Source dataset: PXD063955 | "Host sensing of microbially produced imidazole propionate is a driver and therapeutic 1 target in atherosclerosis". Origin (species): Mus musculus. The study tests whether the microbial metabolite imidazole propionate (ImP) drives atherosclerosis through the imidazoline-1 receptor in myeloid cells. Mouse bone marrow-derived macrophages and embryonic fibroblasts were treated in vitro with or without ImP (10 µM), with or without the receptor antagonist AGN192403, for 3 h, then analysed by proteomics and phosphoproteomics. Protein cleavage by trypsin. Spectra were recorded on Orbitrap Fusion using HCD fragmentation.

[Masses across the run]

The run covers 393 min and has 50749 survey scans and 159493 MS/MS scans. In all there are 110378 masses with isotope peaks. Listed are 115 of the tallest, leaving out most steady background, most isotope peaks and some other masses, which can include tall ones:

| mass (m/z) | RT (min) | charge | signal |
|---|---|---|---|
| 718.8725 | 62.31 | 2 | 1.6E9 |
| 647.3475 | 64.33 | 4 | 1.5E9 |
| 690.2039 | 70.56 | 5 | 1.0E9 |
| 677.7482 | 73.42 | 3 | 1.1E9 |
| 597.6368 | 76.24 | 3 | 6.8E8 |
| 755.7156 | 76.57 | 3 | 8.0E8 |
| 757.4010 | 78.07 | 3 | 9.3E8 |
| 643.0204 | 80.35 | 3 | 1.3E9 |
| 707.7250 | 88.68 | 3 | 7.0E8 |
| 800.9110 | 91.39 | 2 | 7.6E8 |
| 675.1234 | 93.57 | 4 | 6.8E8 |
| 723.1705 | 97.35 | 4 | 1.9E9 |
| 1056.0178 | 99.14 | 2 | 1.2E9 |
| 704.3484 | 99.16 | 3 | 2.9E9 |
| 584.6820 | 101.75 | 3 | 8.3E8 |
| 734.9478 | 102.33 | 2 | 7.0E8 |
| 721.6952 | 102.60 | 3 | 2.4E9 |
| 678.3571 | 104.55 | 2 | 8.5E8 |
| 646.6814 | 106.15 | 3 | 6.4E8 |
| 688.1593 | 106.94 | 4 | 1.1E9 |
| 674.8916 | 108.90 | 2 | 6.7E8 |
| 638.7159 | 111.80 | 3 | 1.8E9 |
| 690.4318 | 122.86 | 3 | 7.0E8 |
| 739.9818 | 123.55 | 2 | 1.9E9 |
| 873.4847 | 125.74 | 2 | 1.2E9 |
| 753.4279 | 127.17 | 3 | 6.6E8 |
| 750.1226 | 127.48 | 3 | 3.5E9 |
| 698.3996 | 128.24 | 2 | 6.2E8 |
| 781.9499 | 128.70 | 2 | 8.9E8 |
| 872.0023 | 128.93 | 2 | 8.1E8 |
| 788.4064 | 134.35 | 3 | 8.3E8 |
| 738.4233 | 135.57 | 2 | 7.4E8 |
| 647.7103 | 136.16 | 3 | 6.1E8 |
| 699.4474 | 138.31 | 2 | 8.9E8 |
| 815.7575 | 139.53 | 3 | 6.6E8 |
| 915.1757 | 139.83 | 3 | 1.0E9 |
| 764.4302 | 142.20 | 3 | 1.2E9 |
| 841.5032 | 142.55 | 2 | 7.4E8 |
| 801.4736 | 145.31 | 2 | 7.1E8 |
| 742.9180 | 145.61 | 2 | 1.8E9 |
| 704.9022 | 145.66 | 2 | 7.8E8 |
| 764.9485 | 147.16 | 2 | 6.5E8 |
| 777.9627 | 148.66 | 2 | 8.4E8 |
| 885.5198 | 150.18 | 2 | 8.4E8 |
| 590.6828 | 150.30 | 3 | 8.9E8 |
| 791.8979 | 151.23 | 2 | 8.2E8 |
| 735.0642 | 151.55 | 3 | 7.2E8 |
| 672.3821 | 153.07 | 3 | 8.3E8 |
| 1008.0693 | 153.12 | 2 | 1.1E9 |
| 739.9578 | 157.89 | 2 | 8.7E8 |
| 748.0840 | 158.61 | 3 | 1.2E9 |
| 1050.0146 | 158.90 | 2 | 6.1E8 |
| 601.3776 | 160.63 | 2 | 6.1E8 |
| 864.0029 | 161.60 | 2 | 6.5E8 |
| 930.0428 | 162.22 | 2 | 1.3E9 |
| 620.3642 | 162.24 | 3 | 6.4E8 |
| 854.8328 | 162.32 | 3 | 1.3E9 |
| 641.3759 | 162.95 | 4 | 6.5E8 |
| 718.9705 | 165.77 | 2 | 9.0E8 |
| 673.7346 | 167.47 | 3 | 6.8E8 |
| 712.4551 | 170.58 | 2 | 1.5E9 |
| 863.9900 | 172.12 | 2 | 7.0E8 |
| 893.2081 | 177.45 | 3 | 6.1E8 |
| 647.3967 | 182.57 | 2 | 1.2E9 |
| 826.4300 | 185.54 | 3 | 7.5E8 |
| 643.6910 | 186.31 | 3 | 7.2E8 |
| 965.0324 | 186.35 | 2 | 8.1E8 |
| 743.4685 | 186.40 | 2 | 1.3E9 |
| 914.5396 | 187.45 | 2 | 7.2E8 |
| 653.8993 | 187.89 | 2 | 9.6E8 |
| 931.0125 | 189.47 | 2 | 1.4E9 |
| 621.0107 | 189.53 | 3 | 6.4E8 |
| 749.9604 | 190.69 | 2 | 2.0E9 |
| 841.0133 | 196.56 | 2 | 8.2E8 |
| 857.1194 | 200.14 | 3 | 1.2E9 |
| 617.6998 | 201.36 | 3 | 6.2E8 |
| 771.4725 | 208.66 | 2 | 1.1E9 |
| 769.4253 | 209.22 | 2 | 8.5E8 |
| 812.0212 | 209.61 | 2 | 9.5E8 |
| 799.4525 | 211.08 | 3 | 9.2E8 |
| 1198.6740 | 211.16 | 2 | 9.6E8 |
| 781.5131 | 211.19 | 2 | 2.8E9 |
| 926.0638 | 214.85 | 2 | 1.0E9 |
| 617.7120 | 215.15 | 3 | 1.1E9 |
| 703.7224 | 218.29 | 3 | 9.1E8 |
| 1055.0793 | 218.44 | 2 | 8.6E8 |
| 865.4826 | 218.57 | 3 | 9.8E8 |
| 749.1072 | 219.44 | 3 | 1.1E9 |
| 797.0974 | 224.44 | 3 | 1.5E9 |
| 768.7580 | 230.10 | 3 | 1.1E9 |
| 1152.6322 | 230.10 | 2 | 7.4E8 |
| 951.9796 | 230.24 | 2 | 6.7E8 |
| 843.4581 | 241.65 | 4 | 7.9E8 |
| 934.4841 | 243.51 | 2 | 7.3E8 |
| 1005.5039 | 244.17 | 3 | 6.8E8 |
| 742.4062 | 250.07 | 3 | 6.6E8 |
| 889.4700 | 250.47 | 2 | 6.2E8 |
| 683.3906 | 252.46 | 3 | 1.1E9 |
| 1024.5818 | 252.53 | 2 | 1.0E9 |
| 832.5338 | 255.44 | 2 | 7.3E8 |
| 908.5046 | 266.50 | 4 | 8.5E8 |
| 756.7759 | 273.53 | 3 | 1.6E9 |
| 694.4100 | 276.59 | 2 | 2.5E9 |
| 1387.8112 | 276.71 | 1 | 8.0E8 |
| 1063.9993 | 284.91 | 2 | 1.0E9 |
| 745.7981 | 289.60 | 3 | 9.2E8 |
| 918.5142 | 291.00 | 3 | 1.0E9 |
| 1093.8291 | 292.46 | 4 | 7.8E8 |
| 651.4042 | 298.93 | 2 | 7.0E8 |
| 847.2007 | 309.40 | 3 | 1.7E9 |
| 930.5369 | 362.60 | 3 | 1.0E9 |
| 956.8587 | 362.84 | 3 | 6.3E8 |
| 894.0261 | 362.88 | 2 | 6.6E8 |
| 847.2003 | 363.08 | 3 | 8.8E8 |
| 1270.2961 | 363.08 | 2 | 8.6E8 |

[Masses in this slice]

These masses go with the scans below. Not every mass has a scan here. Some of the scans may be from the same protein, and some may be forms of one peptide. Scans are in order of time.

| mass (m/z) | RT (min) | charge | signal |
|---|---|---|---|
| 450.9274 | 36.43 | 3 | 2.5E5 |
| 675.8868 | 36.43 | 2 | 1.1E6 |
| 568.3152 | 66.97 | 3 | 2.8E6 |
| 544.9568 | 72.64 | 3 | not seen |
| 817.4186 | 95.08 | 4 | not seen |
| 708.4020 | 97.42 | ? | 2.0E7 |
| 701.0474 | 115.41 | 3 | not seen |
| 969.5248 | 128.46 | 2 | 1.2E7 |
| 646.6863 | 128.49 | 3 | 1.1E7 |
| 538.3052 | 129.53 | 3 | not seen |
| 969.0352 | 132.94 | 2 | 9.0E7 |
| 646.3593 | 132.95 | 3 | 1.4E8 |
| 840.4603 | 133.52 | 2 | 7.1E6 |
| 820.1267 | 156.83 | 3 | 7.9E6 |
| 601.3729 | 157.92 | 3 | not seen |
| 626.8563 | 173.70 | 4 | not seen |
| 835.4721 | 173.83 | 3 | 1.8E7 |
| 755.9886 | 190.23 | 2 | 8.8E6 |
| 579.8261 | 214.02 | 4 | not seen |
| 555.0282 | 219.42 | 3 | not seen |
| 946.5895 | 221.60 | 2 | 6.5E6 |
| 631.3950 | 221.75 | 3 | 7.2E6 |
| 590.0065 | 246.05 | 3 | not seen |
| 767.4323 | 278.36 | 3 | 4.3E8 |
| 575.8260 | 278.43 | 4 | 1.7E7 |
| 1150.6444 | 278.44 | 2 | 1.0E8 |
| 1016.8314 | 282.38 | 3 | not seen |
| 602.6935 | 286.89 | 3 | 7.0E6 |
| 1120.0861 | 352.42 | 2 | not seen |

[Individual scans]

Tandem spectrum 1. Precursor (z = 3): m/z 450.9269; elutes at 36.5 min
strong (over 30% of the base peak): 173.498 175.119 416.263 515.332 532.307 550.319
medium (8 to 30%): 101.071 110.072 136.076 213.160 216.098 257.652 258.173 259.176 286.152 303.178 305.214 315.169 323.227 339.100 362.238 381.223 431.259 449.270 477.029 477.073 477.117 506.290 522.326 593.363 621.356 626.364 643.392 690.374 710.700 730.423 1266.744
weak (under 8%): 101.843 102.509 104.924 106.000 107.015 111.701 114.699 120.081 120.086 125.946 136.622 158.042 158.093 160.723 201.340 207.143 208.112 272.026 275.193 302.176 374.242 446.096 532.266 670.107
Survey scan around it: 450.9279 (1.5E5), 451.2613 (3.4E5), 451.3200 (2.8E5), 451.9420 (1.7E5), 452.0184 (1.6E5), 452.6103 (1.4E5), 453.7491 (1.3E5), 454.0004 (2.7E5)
Leading candidate: (+304.21)-GSTASQVLQR
Reliability: 99%
Source protein: Solute carrier family 25 member 3 (Slc25a3, Q8VEM8)
Annotation: 101.071 -> immonium Q | 158.093 -> y1-NH3 | 175.119 -> y1 | 213.160 -> internal VL | 216.098 -> internal SQ | 258.173 -> y4++ | 286.152 -> y2-NH3 | 303.178 -> y2 | 305.214 -> cleaved tag | 315.169 -> internal SQV | 362.238 -> b1 | 416.263 -> y3 | 431.259 -> b2-H2O | 449.270 -> b2 | 515.332 -> y4 | 522.326 -> a3 | 532.307 -> b3-H2O | 550.319 -> b3 | 593.363 -> a4 | 621.356 -> b4 | 626.364 -> y5-NH3 | 643.392 -> y5 | 690.374 -> b5-H2O | 730.423 -> y6

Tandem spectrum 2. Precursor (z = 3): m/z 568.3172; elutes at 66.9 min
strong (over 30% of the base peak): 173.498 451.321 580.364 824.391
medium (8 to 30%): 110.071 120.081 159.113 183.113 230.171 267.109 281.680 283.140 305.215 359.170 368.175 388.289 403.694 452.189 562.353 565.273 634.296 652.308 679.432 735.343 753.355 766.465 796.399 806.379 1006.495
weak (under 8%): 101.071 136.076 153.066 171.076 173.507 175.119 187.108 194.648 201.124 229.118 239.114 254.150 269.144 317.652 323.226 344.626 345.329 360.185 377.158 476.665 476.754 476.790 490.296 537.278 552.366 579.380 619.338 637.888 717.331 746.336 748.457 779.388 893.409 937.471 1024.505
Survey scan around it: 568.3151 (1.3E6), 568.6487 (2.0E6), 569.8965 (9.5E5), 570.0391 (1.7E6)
Leading candidate: HEQGLSTALSVEK(+304.21)
Reliability: 99%
Source protein: Splicing factor 45 (Rbm17, Q8JZX4)
Annotation: 101.071 -> immonium Q | 110.071 -> immonium H | 159.113 -> internal SV-CO | 183.113 -> internal LS-H2O | 187.108 -> internal SV | 201.124 -> internal LS | 229.118 -> internal VE | 239.114 -> a2 | 267.109 -> b2 | 281.680 -> y2-H2O++ | 283.140 -> b5++ | 305.215 -> cleaved tag | 317.652 -> b6-H2O++ | 368.175 -> b7-H2O++ | 377.158 -> b3-H2O | 403.694 -> b8-H2O++ | 451.321 -> y1 | 452.189 -> b4 | 537.278 -> a5 | 562.353 -> y2-H2O | 565.273 -> b5 | 580.364 -> y2 | 634.296 -> b6-H2O | 652.308 -> b6 | 679.432 -> y3 | 735.343 -> b7-H2O | 748.457 -> y4-H2O | 753.355 -> b7 | 766.465 -> y4 | 796.399 -> a8 | 806.379 -> b8-H2O | 824.391 -> b8 | 937.471 -> b9 | 1006.495 -> b10-H2O | 1024.505 -> b10

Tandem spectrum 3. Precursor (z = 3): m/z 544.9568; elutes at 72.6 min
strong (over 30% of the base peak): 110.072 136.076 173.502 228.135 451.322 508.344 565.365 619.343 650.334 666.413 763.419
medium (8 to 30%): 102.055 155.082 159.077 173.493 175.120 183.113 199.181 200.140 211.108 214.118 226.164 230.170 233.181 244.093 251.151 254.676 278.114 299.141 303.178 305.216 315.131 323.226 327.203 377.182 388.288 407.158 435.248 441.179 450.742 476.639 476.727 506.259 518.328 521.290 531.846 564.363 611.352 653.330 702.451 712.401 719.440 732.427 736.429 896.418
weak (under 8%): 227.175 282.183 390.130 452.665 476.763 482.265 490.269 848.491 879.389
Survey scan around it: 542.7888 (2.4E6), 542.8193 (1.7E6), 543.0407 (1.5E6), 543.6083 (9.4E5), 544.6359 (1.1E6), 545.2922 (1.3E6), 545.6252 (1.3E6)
Leading candidate: INVYYNEATGGK(+304.21)
Reliability: 99%
Source protein: Tubulin beta-4B chain (Tubb4b, P68372)
Annotation: 102.055 -> immonium E | 136.076 -> immonium Y | 200.140 -> a2 | 211.108 -> b2-NH3 | 226.164 -> y1++ | 228.135 -> b2 | 254.676 -> y2++ | 305.216 -> cleaved tag | 315.131 -> internal NEA | 327.203 -> b3 | 377.182 -> internal NVY | 407.158 -> internal YNE | 441.179 -> internal YYN | 451.322 -> y1 | 482.265 -> y7-NH3++ | 490.269 -> b4 | 508.344 -> y2 | 565.365 -> y3 | 653.330 -> b5 | 666.413 -> y4 | 719.440 -> y5-H2O | 848.491 -> y6-H2O | 879.389 -> b7-NH3 | 896.418 -> b7

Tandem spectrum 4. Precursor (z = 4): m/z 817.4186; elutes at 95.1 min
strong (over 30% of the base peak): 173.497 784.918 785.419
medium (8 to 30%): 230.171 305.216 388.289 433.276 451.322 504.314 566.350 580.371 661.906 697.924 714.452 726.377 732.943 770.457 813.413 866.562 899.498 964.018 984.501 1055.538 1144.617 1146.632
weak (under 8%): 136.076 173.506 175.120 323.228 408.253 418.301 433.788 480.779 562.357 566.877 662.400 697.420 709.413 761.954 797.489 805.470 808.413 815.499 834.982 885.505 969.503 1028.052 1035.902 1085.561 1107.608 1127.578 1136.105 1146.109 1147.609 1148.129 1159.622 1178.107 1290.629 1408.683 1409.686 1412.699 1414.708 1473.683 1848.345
Leading candidate: (+304.21)-QAPLTYEK(+304.21)EEEQDQGVSC(+57.02)DK(+304.21)
Reliability: 99%
Source protein: AT-rich interactive domain-containing protein 1A (Arid1a, A2BH40)
Annotation: 136.076 -> immonium Y | 305.216 -> cleaved tag | 433.276 -> b1 | 451.322 -> y1 | 504.314 -> b2 | 566.350 -> y2 | 697.420 -> b4-NH3 | 714.452 -> b4 | 726.377 -> y3 | 761.954 -> b8-NH3++ | 770.457 -> b8++ | 797.489 -> b5-H2O | 813.413 -> y4 | 815.499 -> b5 | 834.982 -> b9++ | 899.498 -> b10++ | 964.018 -> b11++ | 969.503 -> y6 | 1028.052 -> b12++ | 1085.561 -> b13++ | 1107.608 -> b7 | 1178.107 -> b15++ | 1408.683 -> b19++

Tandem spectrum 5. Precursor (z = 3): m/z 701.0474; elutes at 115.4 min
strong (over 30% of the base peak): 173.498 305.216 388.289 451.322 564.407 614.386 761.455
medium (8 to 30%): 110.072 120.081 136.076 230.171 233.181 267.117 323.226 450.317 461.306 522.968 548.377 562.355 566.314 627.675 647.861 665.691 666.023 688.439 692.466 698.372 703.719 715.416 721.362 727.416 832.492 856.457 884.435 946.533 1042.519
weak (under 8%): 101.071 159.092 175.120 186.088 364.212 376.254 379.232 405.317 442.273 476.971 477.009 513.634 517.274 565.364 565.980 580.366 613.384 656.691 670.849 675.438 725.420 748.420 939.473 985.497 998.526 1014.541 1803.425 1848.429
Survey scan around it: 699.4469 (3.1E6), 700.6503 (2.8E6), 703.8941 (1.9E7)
Leading candidate: MYK(+304.21)EEGLNAFYK(+304.21)
Reliability: 99%
Source protein: Solute carrier family 25 member 3 (Slc25a3, Q8VEM8)
Annotation: 120.081 -> immonium F | 136.076 -> immonium Y | 267.117 -> a2 | 305.216 -> cleaved tag | 364.212 -> b3++ | 451.322 -> y1 | 614.386 -> y2 | 670.849 -> b9++ | 725.420 -> internal YK(+304.21)E | 727.416 -> b3 | 748.420 -> internal K(+304.21)EEG | 761.455 -> y3 | 832.492 -> y4 | 856.457 -> b4 | 946.533 -> y5 | 985.497 -> b5 | 1042.519 -> b6

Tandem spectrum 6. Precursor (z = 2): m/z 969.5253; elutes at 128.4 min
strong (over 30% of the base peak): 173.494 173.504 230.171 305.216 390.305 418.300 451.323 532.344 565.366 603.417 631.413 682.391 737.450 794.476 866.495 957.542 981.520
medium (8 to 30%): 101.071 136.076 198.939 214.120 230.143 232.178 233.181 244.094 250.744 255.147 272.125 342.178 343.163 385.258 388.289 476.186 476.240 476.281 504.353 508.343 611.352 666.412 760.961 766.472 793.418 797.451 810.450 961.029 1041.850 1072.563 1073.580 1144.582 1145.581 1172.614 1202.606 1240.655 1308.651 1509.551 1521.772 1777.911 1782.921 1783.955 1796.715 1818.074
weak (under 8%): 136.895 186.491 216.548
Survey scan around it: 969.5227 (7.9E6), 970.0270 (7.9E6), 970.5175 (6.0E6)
Compared with scan 3, the neutral mass is about 305.19 Da heavier. Recurring here: scan 3's y1, y2, y3 and y4.
Leading candidate: (+304.21)-INVYYN(+0.98)EATGGK(+304.21)
Reliability: 99%
Source protein: Tubulin beta-4B chain (Tubb4b, P68372)
Annotation: 136.076 -> immonium Y | 214.120 -> internal NV | 305.216 -> cleaved tag | 390.305 -> a1 | 418.300 -> b1 | 451.323 -> y1 | 504.353 -> a2 | 508.343 -> y2 | 532.344 -> b2 | 565.366 -> y3 | 603.417 -> a3 | 631.413 -> b3 | 666.412 -> y4 | 737.450 -> y5 | 794.476 -> b4 | 866.495 -> y6 | 957.542 -> b5 | 981.520 -> y7 | 1072.563 -> b6 | 1144.582 -> y8 | 1145.581 -> y8 isotope

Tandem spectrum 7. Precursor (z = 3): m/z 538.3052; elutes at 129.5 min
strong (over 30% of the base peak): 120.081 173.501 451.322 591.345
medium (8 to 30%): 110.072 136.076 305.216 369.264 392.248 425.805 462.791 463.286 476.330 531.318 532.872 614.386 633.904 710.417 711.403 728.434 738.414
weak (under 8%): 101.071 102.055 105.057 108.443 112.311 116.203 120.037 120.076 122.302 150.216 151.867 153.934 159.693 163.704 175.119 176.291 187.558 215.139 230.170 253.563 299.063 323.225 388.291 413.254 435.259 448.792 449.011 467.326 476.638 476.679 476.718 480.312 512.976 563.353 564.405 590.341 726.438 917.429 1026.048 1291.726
Leading candidate: (+304.21)-SAQFFNYK(+304.21)
Reliability: 99%
Source protein: Procollagen-lysine,2-oxoglutarate 5-dioxygenase 1 (Plod1, Q9R0E2)
Annotation: 101.071 -> immonium Q | 120.081 -> immonium F | 136.076 -> immonium Y | 305.216 -> cleaved tag | 392.248 -> b1 | 451.322 -> y1 | 463.286 -> b2 | 563.353 -> a3 | 591.345 -> b3 | 614.386 -> y2 | 710.417 -> y3-H2O | 711.403 -> y3-NH3 | 728.434 -> y3 | 738.414 -> b4

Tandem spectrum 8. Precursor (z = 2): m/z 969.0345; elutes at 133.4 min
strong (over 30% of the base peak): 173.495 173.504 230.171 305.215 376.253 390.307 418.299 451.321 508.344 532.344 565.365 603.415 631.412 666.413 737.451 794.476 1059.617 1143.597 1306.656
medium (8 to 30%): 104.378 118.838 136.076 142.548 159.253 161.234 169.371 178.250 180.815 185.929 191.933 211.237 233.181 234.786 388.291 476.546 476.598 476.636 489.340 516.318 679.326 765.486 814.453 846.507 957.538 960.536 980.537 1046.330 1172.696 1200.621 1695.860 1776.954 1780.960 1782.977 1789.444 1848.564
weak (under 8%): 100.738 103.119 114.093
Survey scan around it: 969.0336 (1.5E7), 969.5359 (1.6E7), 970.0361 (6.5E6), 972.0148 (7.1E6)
Relative to scan 3, this peptide measures about 304.21 Da heavier. Shared peaks include that scan's y1, y2, y3 and y4. Moved by the same mass: scan 3's b2 to 532.344, b3 to 631.412, b4 to 794.476, b5 to 957.538, b7 to 1200.621.
Leading candidate: (+304.21)-INVYYNEATGGK(+304.21)
Reliability: 99%
Source protein: Tubulin beta-4B chain (Tubb4b, P68372)
Annotation: 136.076 -> immonium Y | 305.215 -> cleaved tag | 390.307 -> a1 | 418.299 -> b1 | 451.321 -> y1 | 508.344 -> y2 | 532.344 -> b2 | 565.365 -> y3 | 603.415 -> a3 | 631.412 -> b3 | 666.413 -> y4 | 737.451 -> y5 | 794.476 -> b4 | 957.538 -> b5 | 980.537 -> y7 | 1143.597 -> y8 | 1200.621 -> b7 | 1306.656 -> y9

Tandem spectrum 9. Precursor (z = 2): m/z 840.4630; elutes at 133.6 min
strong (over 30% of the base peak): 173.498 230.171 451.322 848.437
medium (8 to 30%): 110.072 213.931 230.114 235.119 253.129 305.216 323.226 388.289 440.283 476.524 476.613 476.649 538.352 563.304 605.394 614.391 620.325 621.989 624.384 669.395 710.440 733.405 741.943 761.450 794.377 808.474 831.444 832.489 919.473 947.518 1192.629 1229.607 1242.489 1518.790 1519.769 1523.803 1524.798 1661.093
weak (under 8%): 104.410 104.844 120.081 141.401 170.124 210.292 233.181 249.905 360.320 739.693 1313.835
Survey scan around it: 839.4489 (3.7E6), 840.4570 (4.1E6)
Against scan 5, this peptide measures about 421.21 Da lighter. Shared peaks include scan 5's y1, y2, y3 and y4.
Leading candidate: (+304.21)-EEGLN(+0.98)AFYK(+304.21)
Reliability: 99%
Source protein: Solute carrier family 25 member 3 (Slc25a3, Q8VEM8)
Annotation: 120.081 -> immonium F | 305.216 -> cleaved tag | 451.322 -> y1 | 563.304 -> b2 | 614.391 -> y2 | 620.325 -> b3 | 733.405 -> b4 | 761.450 -> y3 | 832.489 -> y4 | 848.437 -> b5 | 919.473 -> b6 | 947.518 -> y5 | 1229.607 -> b8

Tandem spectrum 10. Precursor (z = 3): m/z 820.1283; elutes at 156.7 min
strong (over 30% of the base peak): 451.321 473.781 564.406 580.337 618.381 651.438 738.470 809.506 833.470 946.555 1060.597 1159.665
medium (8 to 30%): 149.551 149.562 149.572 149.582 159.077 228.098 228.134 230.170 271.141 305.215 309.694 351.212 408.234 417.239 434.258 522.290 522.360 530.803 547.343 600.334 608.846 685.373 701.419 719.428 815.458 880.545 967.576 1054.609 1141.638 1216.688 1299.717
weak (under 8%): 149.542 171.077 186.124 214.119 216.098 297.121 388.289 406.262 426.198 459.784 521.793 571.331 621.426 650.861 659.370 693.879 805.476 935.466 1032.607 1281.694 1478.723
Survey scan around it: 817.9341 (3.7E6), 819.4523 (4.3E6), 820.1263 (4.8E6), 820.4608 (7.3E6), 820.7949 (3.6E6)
Leading candidate: (+304.21)-ELATNLNVGTSSSAASSLK(+304.21)
Reliability: 99%
Source protein: AT-rich interactive domain-containing protein 1A (Arid1a, A2BH40) (or a close relative)
Annotation: 159.077 -> internal GT | 186.124 -> internal NV-CO | 214.119 -> internal NV | 216.098 -> internal TN | 228.134 -> internal NL | 271.141 -> internal NVG | 305.215 -> cleaved tag | 406.262 -> a1 | 434.258 -> b1 | 451.321 -> y1 | 547.343 -> b2 | 564.406 -> y2 | 618.381 -> b3 | 651.438 -> y3 | 701.419 -> b4-H2O | 719.428 -> b4 | 738.470 -> y4 | 805.476 -> a5 | 809.506 -> y5 | 815.458 -> b5-H2O | 833.470 -> b5 | 880.545 -> y6 | 946.555 -> b6 | 967.576 -> y7 | 1032.607 -> a7 | 1054.609 -> y8 | 1060.597 -> b7 | 1141.638 -> y9 | 1159.665 -> b8 | 1216.688 -> b9 | 1281.694 -> y11-H2O | 1299.717 -> y11

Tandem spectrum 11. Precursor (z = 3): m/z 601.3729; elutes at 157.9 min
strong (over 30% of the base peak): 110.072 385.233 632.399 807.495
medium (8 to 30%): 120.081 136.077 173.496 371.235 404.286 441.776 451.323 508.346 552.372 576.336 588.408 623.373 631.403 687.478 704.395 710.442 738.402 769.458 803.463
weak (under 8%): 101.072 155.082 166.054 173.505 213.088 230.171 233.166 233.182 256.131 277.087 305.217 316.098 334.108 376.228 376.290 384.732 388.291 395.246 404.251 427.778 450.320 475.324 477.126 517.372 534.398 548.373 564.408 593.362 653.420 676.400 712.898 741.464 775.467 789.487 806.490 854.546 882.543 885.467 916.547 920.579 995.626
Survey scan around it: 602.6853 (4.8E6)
Leading candidate: (+304.21)-VLDHLIPGTTK(+304.21)
Reliability: 99%
Source protein: Mitochondrial inner membrane protein Mpv17 (Mpv17, P19258)
Annotation: 110.072 -> immonium H | 155.082 -> internal PG | 256.131 -> internal PGT | 305.217 -> cleaved tag | 376.228 -> b4-H2O++ | 376.290 -> a1 | 385.233 -> b4++ | 395.246 -> y5-H2O++ | 404.251 -> y5++ | 404.286 -> b1 | 441.776 -> b5++ | 451.323 -> y1 | 517.372 -> b2 | 552.372 -> y2 | 632.399 -> b3 | 653.420 -> y3 | 676.400 -> b10++ | 710.442 -> y4 | 741.464 -> a4 | 769.458 -> b4 | 789.487 -> y5-H2O | 807.495 -> y5 | 854.546 -> a5 | 882.543 -> b5 | 920.579 -> y6 | 995.626 -> b6

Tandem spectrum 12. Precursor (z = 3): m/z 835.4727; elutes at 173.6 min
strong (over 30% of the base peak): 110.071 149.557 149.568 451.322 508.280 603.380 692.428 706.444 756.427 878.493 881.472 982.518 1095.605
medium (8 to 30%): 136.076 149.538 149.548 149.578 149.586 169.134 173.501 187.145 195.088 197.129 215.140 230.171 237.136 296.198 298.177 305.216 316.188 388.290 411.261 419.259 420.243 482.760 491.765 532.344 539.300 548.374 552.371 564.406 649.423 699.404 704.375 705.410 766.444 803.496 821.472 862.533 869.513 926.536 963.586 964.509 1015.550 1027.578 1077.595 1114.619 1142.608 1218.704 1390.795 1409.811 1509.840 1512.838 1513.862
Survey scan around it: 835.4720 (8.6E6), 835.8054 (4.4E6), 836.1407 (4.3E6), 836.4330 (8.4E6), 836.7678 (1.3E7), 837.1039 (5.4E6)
Leading candidate: (+304.21)-NLAYDTLPVVVHGN(+0.98)GPTK(+304.21)
Reliability: 99%
Source protein: Procollagen-lysine,2-oxoglutarate 5-dioxygenase 1 (Plod1, Q9R0E2)
Annotation: 110.071 -> immonium H | 136.076 -> immonium Y | 169.134 -> internal PV-CO | 187.145 -> internal TL-CO | 195.088 -> internal HG | 197.129 -> internal PV | 215.140 -> internal TL | 237.136 -> internal VH | 296.198 -> internal PVV | 305.216 -> cleaved tag | 411.261 -> internal TLPV | 419.259 -> b1 | 451.322 -> y1 | 508.280 -> y7++ | 532.344 -> b2 | 552.371 -> y2 | 603.380 -> b3 | 649.423 -> y3 | 705.410 -> y11++ | 706.444 -> y4 | 766.444 -> b4 | 821.472 -> y5 | 878.493 -> y6 | 881.472 -> b5 | 964.509 -> b6-H2O | 982.518 -> b6 | 1015.550 -> y7 | 1077.595 -> b7-H2O | 1095.605 -> b7 | 1114.619 -> y8 | 1390.795 -> b10 | 1409.811 -> y11

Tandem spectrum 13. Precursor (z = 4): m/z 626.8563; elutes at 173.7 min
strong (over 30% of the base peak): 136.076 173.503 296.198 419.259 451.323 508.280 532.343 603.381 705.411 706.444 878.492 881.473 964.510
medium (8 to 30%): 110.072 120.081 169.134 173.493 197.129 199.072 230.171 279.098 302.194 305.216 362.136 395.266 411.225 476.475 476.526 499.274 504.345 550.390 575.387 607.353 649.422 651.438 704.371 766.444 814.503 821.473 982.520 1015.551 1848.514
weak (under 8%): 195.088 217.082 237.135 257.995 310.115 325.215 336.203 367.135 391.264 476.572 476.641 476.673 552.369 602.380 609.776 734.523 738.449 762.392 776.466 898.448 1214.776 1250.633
Same neutral mass as scan 12, in a different charge state and at about the same time. Recurring here: scan 12's y2, y3, y4, y5, y6, y7, y7++ and y11++.
Leading candidate: (+304.21)-NLAYDTLPVVVHGN(+0.98)GPTK(+304.21)
Reliability: 99%
Source protein: Procollagen-lysine,2-oxoglutarate 5-dioxygenase 1 (Plod1, Q9R0E2)
Annotation: 110.072 -> immonium H | 136.076 -> immonium Y | 169.134 -> internal PV-CO | 195.088 -> internal HG | 197.129 -> internal PV | 199.072 -> internal DT-H2O | 217.082 -> internal DT | 237.135 -> internal VH | 279.098 -> internal YD | 296.198 -> internal PVV | 305.216 -> cleaved tag | 310.115 -> internal HGN(+0.98) | 325.215 -> y3++ | 336.203 -> internal VVH | 367.135 -> internal HGN(+0.98)G | 391.264 -> a1 | 395.266 -> internal PVVV | 419.259 -> b1 | 451.323 -> y1 | 499.274 -> y7-H2O++ | 504.345 -> a2 | 508.280 -> y7++ | 532.343 -> b2 | 552.369 -> y2 | 575.387 -> a3 | 603.381 -> b3 | 607.353 -> y9++ | 649.422 -> y3 | 705.411 -> y11++ | 706.444 -> y4 | 738.449 -> a4 | 766.444 -> b4 | 821.473 -> y5 | 878.492 -> y6 | 881.473 -> b5 | 964.510 -> b6-H2O | 982.520 -> b6 | 1015.551 -> y7

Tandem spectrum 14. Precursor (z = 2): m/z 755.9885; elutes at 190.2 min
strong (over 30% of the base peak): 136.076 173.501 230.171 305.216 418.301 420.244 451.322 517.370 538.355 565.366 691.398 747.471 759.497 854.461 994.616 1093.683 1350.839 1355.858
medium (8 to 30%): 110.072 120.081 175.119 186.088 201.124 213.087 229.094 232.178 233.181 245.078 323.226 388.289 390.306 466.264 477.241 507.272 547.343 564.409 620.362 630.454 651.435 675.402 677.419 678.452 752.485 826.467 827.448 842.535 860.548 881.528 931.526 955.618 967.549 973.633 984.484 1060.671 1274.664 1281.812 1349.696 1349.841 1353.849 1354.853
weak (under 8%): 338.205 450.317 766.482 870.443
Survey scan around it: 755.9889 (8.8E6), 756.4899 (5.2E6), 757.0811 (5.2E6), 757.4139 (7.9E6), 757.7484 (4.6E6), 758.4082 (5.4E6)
Leading candidate: (+304.21)-LVLETLSK(+304.21)
Reliability: 99%
Source protein: AT-rich interactive domain-containing protein 1A (Arid1a, A2BH40)
Annotation: 201.124 -> internal LS | 305.216 -> cleaved tag | 390.306 -> a1 | 418.301 -> b1 | 451.322 -> y1 | 517.370 -> b2 | 538.355 -> y2 | 547.343 -> y7++ | 630.454 -> b3 | 651.435 -> y3 | 752.485 -> y4 | 759.497 -> b4 | 842.535 -> b5-H2O | 860.548 -> b5 | 881.528 -> y5 | 955.618 -> b6-H2O | 973.633 -> b6 | 994.616 -> y6 | 1060.671 -> b7 | 1093.683 -> y7

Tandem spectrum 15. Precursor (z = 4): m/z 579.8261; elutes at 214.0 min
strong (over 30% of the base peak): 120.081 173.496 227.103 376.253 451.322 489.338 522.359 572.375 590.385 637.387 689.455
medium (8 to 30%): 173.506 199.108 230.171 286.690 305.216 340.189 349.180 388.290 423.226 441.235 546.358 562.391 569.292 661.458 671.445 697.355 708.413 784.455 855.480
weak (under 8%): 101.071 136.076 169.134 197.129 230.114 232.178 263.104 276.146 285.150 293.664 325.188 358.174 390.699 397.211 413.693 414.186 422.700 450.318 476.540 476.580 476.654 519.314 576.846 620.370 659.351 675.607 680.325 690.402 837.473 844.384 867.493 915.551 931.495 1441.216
Leading candidate: (+304.21)-ALTVPELTQQM(+15.99)FDAK(+304.21)
Reliability: 99%
Source protein: Tubulin beta-4B chain (Tubb4b, P68372) (or a close relative)
Annotation: 101.071 -> immonium Q | 120.081 -> immonium F | 169.134 -> internal VP-CO | 197.129 -> internal VP | 199.108 -> internal PE-CO | 227.103 -> internal PE | 230.114 -> internal TQ | 263.104 -> internal FD | 305.216 -> cleaved tag | 340.189 -> internal PEL | 358.174 -> internal TQQ | 376.253 -> b1 | 441.235 -> internal PELT | 451.322 -> y1 | 489.338 -> b2 | 522.359 -> y2 | 562.391 -> a3 | 569.292 -> internal PELTQ | 572.375 -> b3-H2O | 590.385 -> b3 | 637.387 -> y3 | 661.458 -> a4 | 671.445 -> b4-H2O | 689.455 -> b4 | 697.355 -> internal PELTQQ | 784.455 -> y4 | 867.493 -> y5-CH4SO | 915.551 -> b6 | 931.495 -> y5

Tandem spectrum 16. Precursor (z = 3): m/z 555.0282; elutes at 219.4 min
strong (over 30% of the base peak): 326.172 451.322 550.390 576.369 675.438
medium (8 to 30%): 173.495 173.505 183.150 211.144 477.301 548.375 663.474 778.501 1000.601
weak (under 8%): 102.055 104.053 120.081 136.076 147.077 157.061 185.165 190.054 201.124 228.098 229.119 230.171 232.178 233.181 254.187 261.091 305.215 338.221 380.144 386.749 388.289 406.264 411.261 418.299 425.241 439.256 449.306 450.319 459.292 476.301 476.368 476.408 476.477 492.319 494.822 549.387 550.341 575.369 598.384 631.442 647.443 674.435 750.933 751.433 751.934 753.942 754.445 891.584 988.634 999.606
Leading candidate: (+304.21)-TAVVPLDLVK(+304.21)
Reliability: 99%
Source protein: Solute carrier family 25 member 3 (Slc25a3, Q8VEM8)
Annotation: 183.150 -> internal PL-CO | 201.124 -> internal LD-CO | 211.144 -> internal PL | 229.119 -> internal LD | 305.215 -> cleaved tag | 326.172 -> internal PLD | 406.264 -> b1 | 425.241 -> internal VPLD | 439.256 -> internal PLDL | 449.306 -> a2 | 451.322 -> y1 | 459.292 -> b2-H2O | 477.301 -> b2 | 494.822 -> y6++ | 548.375 -> a3 | 550.390 -> y2 | 576.369 -> b3 | 647.443 -> a4 | 663.474 -> y3 | 675.438 -> b4 | 778.501 -> y4 | 891.584 -> y5 | 988.634 -> y6 | 1000.601 -> b7

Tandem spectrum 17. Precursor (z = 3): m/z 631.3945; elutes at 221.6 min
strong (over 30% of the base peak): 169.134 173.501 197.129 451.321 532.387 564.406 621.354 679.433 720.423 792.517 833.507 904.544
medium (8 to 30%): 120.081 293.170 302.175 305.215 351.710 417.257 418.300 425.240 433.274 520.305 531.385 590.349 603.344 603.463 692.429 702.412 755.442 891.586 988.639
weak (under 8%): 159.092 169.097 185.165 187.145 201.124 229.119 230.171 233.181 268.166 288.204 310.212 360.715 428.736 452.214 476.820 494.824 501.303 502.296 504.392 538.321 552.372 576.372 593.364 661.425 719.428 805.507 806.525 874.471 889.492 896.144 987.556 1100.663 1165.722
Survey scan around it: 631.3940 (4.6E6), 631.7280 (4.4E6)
Leading candidate: (+304.21)-QSTVLAPVIDLK(+304.21)
Reliability: 99%
Source protein: Splicing factor 45 (Rbm17, Q8JZX4)
Annotation: 169.097 -> internal AP | 169.134 -> internal PV-CO | 197.129 -> internal PV | 201.124 -> internal TV | 229.119 -> internal ID | 268.166 -> internal APV | 305.215 -> cleaved tag | 310.212 -> internal PVI | 425.240 -> internal PVID | 433.274 -> b1 | 451.321 -> y1 | 494.824 -> y6++ | 502.296 -> b2-H2O | 520.305 -> b2 | 538.321 -> internal PVIDL | 564.406 -> y2 | 593.364 -> a3 | 603.344 -> b3-H2O | 621.354 -> b3 | 661.425 -> y3-H2O | 679.433 -> y3 | 692.429 -> a4 | 702.412 -> b4-H2O | 720.423 -> b4 | 792.517 -> y4 | 805.507 -> a5 | 833.507 -> b5 | 891.586 -> y5 | 904.544 -> b6 | 988.639 -> y6 | 1100.663 -> b8

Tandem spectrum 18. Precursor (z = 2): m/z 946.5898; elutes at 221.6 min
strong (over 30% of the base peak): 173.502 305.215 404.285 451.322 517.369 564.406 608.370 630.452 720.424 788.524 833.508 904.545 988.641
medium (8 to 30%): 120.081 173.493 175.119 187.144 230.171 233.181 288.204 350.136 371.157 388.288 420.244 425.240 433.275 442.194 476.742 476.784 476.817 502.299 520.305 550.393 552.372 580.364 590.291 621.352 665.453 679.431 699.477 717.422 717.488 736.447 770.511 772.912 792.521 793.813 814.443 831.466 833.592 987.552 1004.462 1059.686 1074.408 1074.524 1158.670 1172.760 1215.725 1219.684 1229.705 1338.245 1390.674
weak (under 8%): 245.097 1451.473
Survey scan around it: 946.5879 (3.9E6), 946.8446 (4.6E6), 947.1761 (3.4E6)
Same neutral mass as scan 17, at another charge and at about the same time. The peaks in common include scan 17's b4, b5, b6, y1, y2, y3, y4 and y6.
Leading candidate: (+304.21)-QSTVLAPVIDLK(+304.21)
Reliability: 99%
Source protein: Splicing factor 45 (Rbm17, Q8JZX4)
Annotation: 305.215 -> cleaved tag | 425.240 -> internal PVID | 433.275 -> b1 | 451.322 -> y1 | 502.299 -> b2-H2O | 520.305 -> b2 | 564.406 -> y2 | 621.352 -> b3 | 679.431 -> y3 | 720.424 -> b4 | 792.521 -> y4 | 833.508 -> b5 | 904.545 -> b6 | 988.641 -> y6 | 1059.686 -> y7 | 1172.760 -> y8

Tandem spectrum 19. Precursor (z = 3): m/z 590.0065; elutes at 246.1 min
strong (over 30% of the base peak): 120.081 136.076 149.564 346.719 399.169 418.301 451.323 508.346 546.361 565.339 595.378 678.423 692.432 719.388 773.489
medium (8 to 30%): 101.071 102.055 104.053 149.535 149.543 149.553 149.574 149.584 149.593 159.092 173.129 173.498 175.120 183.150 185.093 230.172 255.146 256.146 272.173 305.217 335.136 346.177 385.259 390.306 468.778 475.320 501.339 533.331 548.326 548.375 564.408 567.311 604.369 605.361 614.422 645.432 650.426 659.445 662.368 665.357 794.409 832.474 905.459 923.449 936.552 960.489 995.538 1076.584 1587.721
Leading candidate: (+304.21)-LQLNYLGNYIPR
Reliability: 99%
Source protein: Procollagen-lysine,2-oxoglutarate 5-dioxygenase 1 (Plod1, Q9R0E2)
Annotation: 101.071 -> immonium Q | 136.076 -> immonium Y | 175.120 -> y1 | 255.146 -> y2-NH3 | 272.173 -> y2 | 305.217 -> cleaved tag | 335.136 -> internal GNY | 385.259 -> y3 | 390.306 -> a1 | 418.301 -> b1 | 546.361 -> b2 | 548.326 -> y4 | 659.445 -> b3 | 662.368 -> y5 | 719.388 -> y6 | 773.489 -> b4 | 832.474 -> y7 | 936.552 -> b5 | 995.538 -> y8

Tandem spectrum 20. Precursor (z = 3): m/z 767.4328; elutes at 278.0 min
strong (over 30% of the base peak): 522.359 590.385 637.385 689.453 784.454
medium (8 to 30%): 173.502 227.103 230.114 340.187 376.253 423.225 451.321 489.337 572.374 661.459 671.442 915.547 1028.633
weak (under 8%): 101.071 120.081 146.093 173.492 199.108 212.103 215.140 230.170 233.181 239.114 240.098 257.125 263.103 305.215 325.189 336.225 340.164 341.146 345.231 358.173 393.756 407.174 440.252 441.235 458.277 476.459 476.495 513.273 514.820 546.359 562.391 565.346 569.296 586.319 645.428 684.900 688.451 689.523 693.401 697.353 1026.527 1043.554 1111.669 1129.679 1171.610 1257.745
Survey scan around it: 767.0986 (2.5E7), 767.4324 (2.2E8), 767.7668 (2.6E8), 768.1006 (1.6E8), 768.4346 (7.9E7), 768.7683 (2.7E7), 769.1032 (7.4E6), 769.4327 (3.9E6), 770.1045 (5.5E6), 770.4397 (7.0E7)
Compared with scan 15, this peptide measures about 16.00 Da lighter. Shared peaks include scan 15's b2, b3, b4, b6, y1, y2, y3 and y4.
Leading candidate: (+304.21)-ALTVPELTQQMFDAK(+304.21)
Reliability: 99%
Source protein: Tubulin beta-4B chain (Tubb4b, P68372) (or a close relative)
Annotation: 101.071 -> immonium Q | 120.081 -> immonium F | 199.108 -> internal PE-CO | 212.103 -> internal TQ-H2O | 215.140 -> internal LT | 227.103 -> internal PE | 230.114 -> internal TQ | 257.125 -> internal QQ | 263.103 -> internal FD | 305.215 -> cleaved tag | 340.164 -> internal TQQ-H2O | 340.187 -> internal PEL | 358.173 -> internal TQQ | 376.253 -> b1 | 407.174 -> internal QMF | 441.235 -> internal PELT | 451.321 -> y1 | 489.337 -> b2 | 513.273 -> y6-H2O++ | 522.359 -> y2 | 562.391 -> a3 | 569.296 -> internal PELTQ | 572.374 -> b3-H2O | 590.385 -> b3 | 637.385 -> y3 | 661.459 -> a4 | 671.442 -> b4-H2O | 689.453 -> b4 | 697.353 -> internal PELTQQ | 784.454 -> y4 | 915.547 -> b6 | 1026.527 -> y6-NH3 | 1028.633 -> b7 | 1043.554 -> y6 | 1111.669 -> b8-H2O | 1129.679 -> b8 | 1171.610 -> y7 | 1257.745 -> b9

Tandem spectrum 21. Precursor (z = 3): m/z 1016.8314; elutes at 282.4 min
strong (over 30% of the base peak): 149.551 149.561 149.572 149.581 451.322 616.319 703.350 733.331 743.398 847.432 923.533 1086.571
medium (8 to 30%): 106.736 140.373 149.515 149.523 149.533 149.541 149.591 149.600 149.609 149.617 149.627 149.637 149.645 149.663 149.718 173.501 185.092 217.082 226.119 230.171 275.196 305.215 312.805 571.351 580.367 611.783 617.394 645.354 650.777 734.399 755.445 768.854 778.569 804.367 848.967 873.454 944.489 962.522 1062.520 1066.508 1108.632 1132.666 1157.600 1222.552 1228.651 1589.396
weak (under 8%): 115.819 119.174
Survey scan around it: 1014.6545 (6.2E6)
Leading candidate: (+304.21)-GPADMASQC(+57.02)WGAAAAAAAAAAAVSGGAQQR
Reliability: 90%
Source protein: AT-rich interactive domain-containing protein 1A (Arid1a, A2BH40)
Annotation: 305.215 -> cleaved tag | 616.319 -> y6 | 645.354 -> b4 | 703.350 -> y7 | 847.432 -> b6 | 873.454 -> y9 | 944.489 -> y10 | 1062.520 -> b8 | 1086.571 -> y12 | 1157.600 -> y13 | 1222.552 -> b9 | 1228.651 -> y14

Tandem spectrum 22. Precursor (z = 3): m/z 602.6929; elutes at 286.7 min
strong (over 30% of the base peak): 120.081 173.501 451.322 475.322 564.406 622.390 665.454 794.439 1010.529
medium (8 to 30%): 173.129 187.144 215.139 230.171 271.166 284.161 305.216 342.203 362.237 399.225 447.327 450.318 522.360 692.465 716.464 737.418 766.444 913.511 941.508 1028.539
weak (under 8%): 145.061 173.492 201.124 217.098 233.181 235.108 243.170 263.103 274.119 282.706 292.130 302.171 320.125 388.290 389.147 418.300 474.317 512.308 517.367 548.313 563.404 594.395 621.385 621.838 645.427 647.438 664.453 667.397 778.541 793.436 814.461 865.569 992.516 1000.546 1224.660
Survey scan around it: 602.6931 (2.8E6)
Leading candidate: (+304.21)-GIFN(+0.98)GFSITLK(+304.21)
Reliability: 99%
Source protein: Solute carrier family 25 member 3 (Slc25a3, Q8VEM8)
Annotation: 120.081 -> immonium F | 173.129 -> internal SI-CO | 187.144 -> internal IT-CO | 201.124 -> internal SI | 215.139 -> internal IT | 217.098 -> internal FS-H2O | 235.108 -> internal FS | 263.103 -> internal FN(+0.98) | 274.119 -> internal GFS-H2O | 282.706 -> y2++ | 284.161 -> internal SIT-H2O | 292.130 -> internal GFS | 302.171 -> internal SIT | 305.216 -> cleaved tag | 320.125 -> internal FN(+0.98)G | 362.237 -> b1 | 447.327 -> a2 | 451.322 -> y1 | 475.322 -> b2 | 564.406 -> y2 | 594.395 -> a3 | 622.390 -> b3 | 647.438 -> y3-H2O | 665.454 -> y3 | 737.418 -> b4 | 766.444 -> a5 | 778.541 -> y4 | 794.439 -> b5 | 865.569 -> y5 | 913.511 -> a6 | 941.508 -> b6 | 1000.546 -> a7 | 1010.529 -> b7-H2O | 1028.539 -> b7 | 1224.660 -> b9-H2O

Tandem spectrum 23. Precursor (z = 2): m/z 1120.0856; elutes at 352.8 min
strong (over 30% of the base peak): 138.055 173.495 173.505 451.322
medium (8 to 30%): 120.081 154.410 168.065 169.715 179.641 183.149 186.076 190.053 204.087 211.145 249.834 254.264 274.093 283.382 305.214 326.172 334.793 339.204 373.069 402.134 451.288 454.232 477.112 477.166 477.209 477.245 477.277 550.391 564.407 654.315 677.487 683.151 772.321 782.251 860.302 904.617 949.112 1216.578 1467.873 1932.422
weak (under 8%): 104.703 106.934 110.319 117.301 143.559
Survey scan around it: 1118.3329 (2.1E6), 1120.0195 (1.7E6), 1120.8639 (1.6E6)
Leading candidate: unidentified

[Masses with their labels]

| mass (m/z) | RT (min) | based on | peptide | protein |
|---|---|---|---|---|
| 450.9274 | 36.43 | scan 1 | (+304.21)-GSTASQVLQR | Slc25a3 |
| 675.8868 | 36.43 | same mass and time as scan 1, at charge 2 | (+304.21)-GSTASQVLQR | Slc25a3 |
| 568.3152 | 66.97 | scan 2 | HEQGLSTALSVEK(+304.21) | Rbm17 |
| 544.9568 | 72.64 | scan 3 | INVYYNEATGGK(+304.21) | Tubb4b |
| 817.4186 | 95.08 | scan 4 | (+304.21)-QAPLTYEK(+304.21)EEEQDQGVSC(+57.02)DK(+304.21) | Arid1a |
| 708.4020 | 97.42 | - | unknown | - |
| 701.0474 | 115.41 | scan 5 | MYK(+304.21)EEGLNAFYK(+304.21) | Slc25a3 |
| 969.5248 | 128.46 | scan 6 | (+304.21)-INVYYN(+0.98)EATGGK(+304.21) | Tubb4b |
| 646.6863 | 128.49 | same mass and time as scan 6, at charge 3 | (+304.21)-INVYYN(+0.98)EATGGK(+304.21) | Tubb4b |
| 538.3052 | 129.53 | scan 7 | (+304.21)-SAQFFNYK(+304.21) | Plod1 |
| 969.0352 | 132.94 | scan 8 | (+304.21)-INVYYNEATGGK(+304.21) | Tubb4b |
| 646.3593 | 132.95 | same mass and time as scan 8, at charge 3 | (+304.21)-INVYYNEATGGK(+304.21) | Tubb4b |
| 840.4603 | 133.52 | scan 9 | (+304.21)-EEGLN(+0.98)AFYK(+304.21) | Slc25a3 |
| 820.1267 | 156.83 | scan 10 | (+304.21)-ELATNLNVGTSSSAASSLK(+304.21) | Arid1a (or a close relative) |
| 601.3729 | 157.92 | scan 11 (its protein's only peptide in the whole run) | (+304.21)-VLDHLIPGTTK(+304.21) | Mpv17 (rests on one peptide) |
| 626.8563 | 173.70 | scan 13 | (+304.21)-NLAYDTLPVVVHGN(+0.98)GPTK(+304.21) | Plod1 |
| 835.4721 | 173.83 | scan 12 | (+304.21)-NLAYDTLPVVVHGN(+0.98)GPTK(+304.21) | Plod1 |
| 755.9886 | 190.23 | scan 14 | (+304.21)-LVLETLSK(+304.21) | Arid1a |
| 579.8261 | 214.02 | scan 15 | (+304.21)-ALTVPELTQQM(+15.99)FDAK(+304.21) | Tubb4b (or a close relative) |
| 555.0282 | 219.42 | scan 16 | (+304.21)-TAVVPLDLVK(+304.21) | Slc25a3 |
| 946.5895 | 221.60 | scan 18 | (+304.21)-QSTVLAPVIDLK(+304.21) | Rbm17 |
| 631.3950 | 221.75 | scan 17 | (+304.21)-QSTVLAPVIDLK(+304.21) | Rbm17 |
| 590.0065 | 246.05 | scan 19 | (+304.21)-LQLNYLGNYIPR | Plod1 |
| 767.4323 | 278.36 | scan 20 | (+304.21)-ALTVPELTQQMFDAK(+304.21) | Tubb4b (or a close relative) |
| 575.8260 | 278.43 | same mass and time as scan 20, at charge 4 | (+304.21)-ALTVPELTQQMFDAK(+304.21) | Tubb4b (or a close relative) |
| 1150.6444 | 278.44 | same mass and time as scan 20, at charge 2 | (+304.21)-ALTVPELTQQMFDAK(+304.21) | Tubb4b (or a close relative) |
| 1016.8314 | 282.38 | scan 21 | (+304.21)-GPADMASQC(+57.02)WGAAAAAAAAAAAVSGGAQQR | Arid1a |
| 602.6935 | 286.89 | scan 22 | (+304.21)-GIFN(+0.98)GFSITLK(+304.21) | Slc25a3 |
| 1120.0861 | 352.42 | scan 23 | unknown | - |

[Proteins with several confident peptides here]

- Scans 1, 5, 9, 16 and 22: 5 peptides of Solute carrier family 25 member 3 (Slc25a3, Q8VEM8). These scans cover residues 76-85, 97-107, 202-213 and 291-300 of its 357 residues.
- Scans 2, 17 and 18: 2 peptides of Splicing factor 45 (Rbm17, Q8JZX4). These scans cover residues 47-58 and 257-269 of its 405 residues.
- Scans 3, 6, 8, 15 and 20: 2 peptides of Tubulin beta-4B chain (Tubb4b, P68372). These scans cover residues 47-58 and 283-297 of its 445 residues. 1 of the peptides could also come from a close relative.
- Scans 4, 10, 14 and 21: 4 peptides of AT-rich interactive domain-containing protein 1A (Arid1a, A2BH40). These scans cover residues 329-358, 1076-1094, 2024-2043 and 2115-2122 of its 2283 residues. 1 of the peptides could also come from a close relative.
- Scans 7, 12, 13 and 19: 3 peptides of Procollagen-lysine,2-oxoglutarate 5-dioxygenase 1 (Plod1, Q9R0E2). These scans cover residues 47-54 and 231-260 of its 728 residues.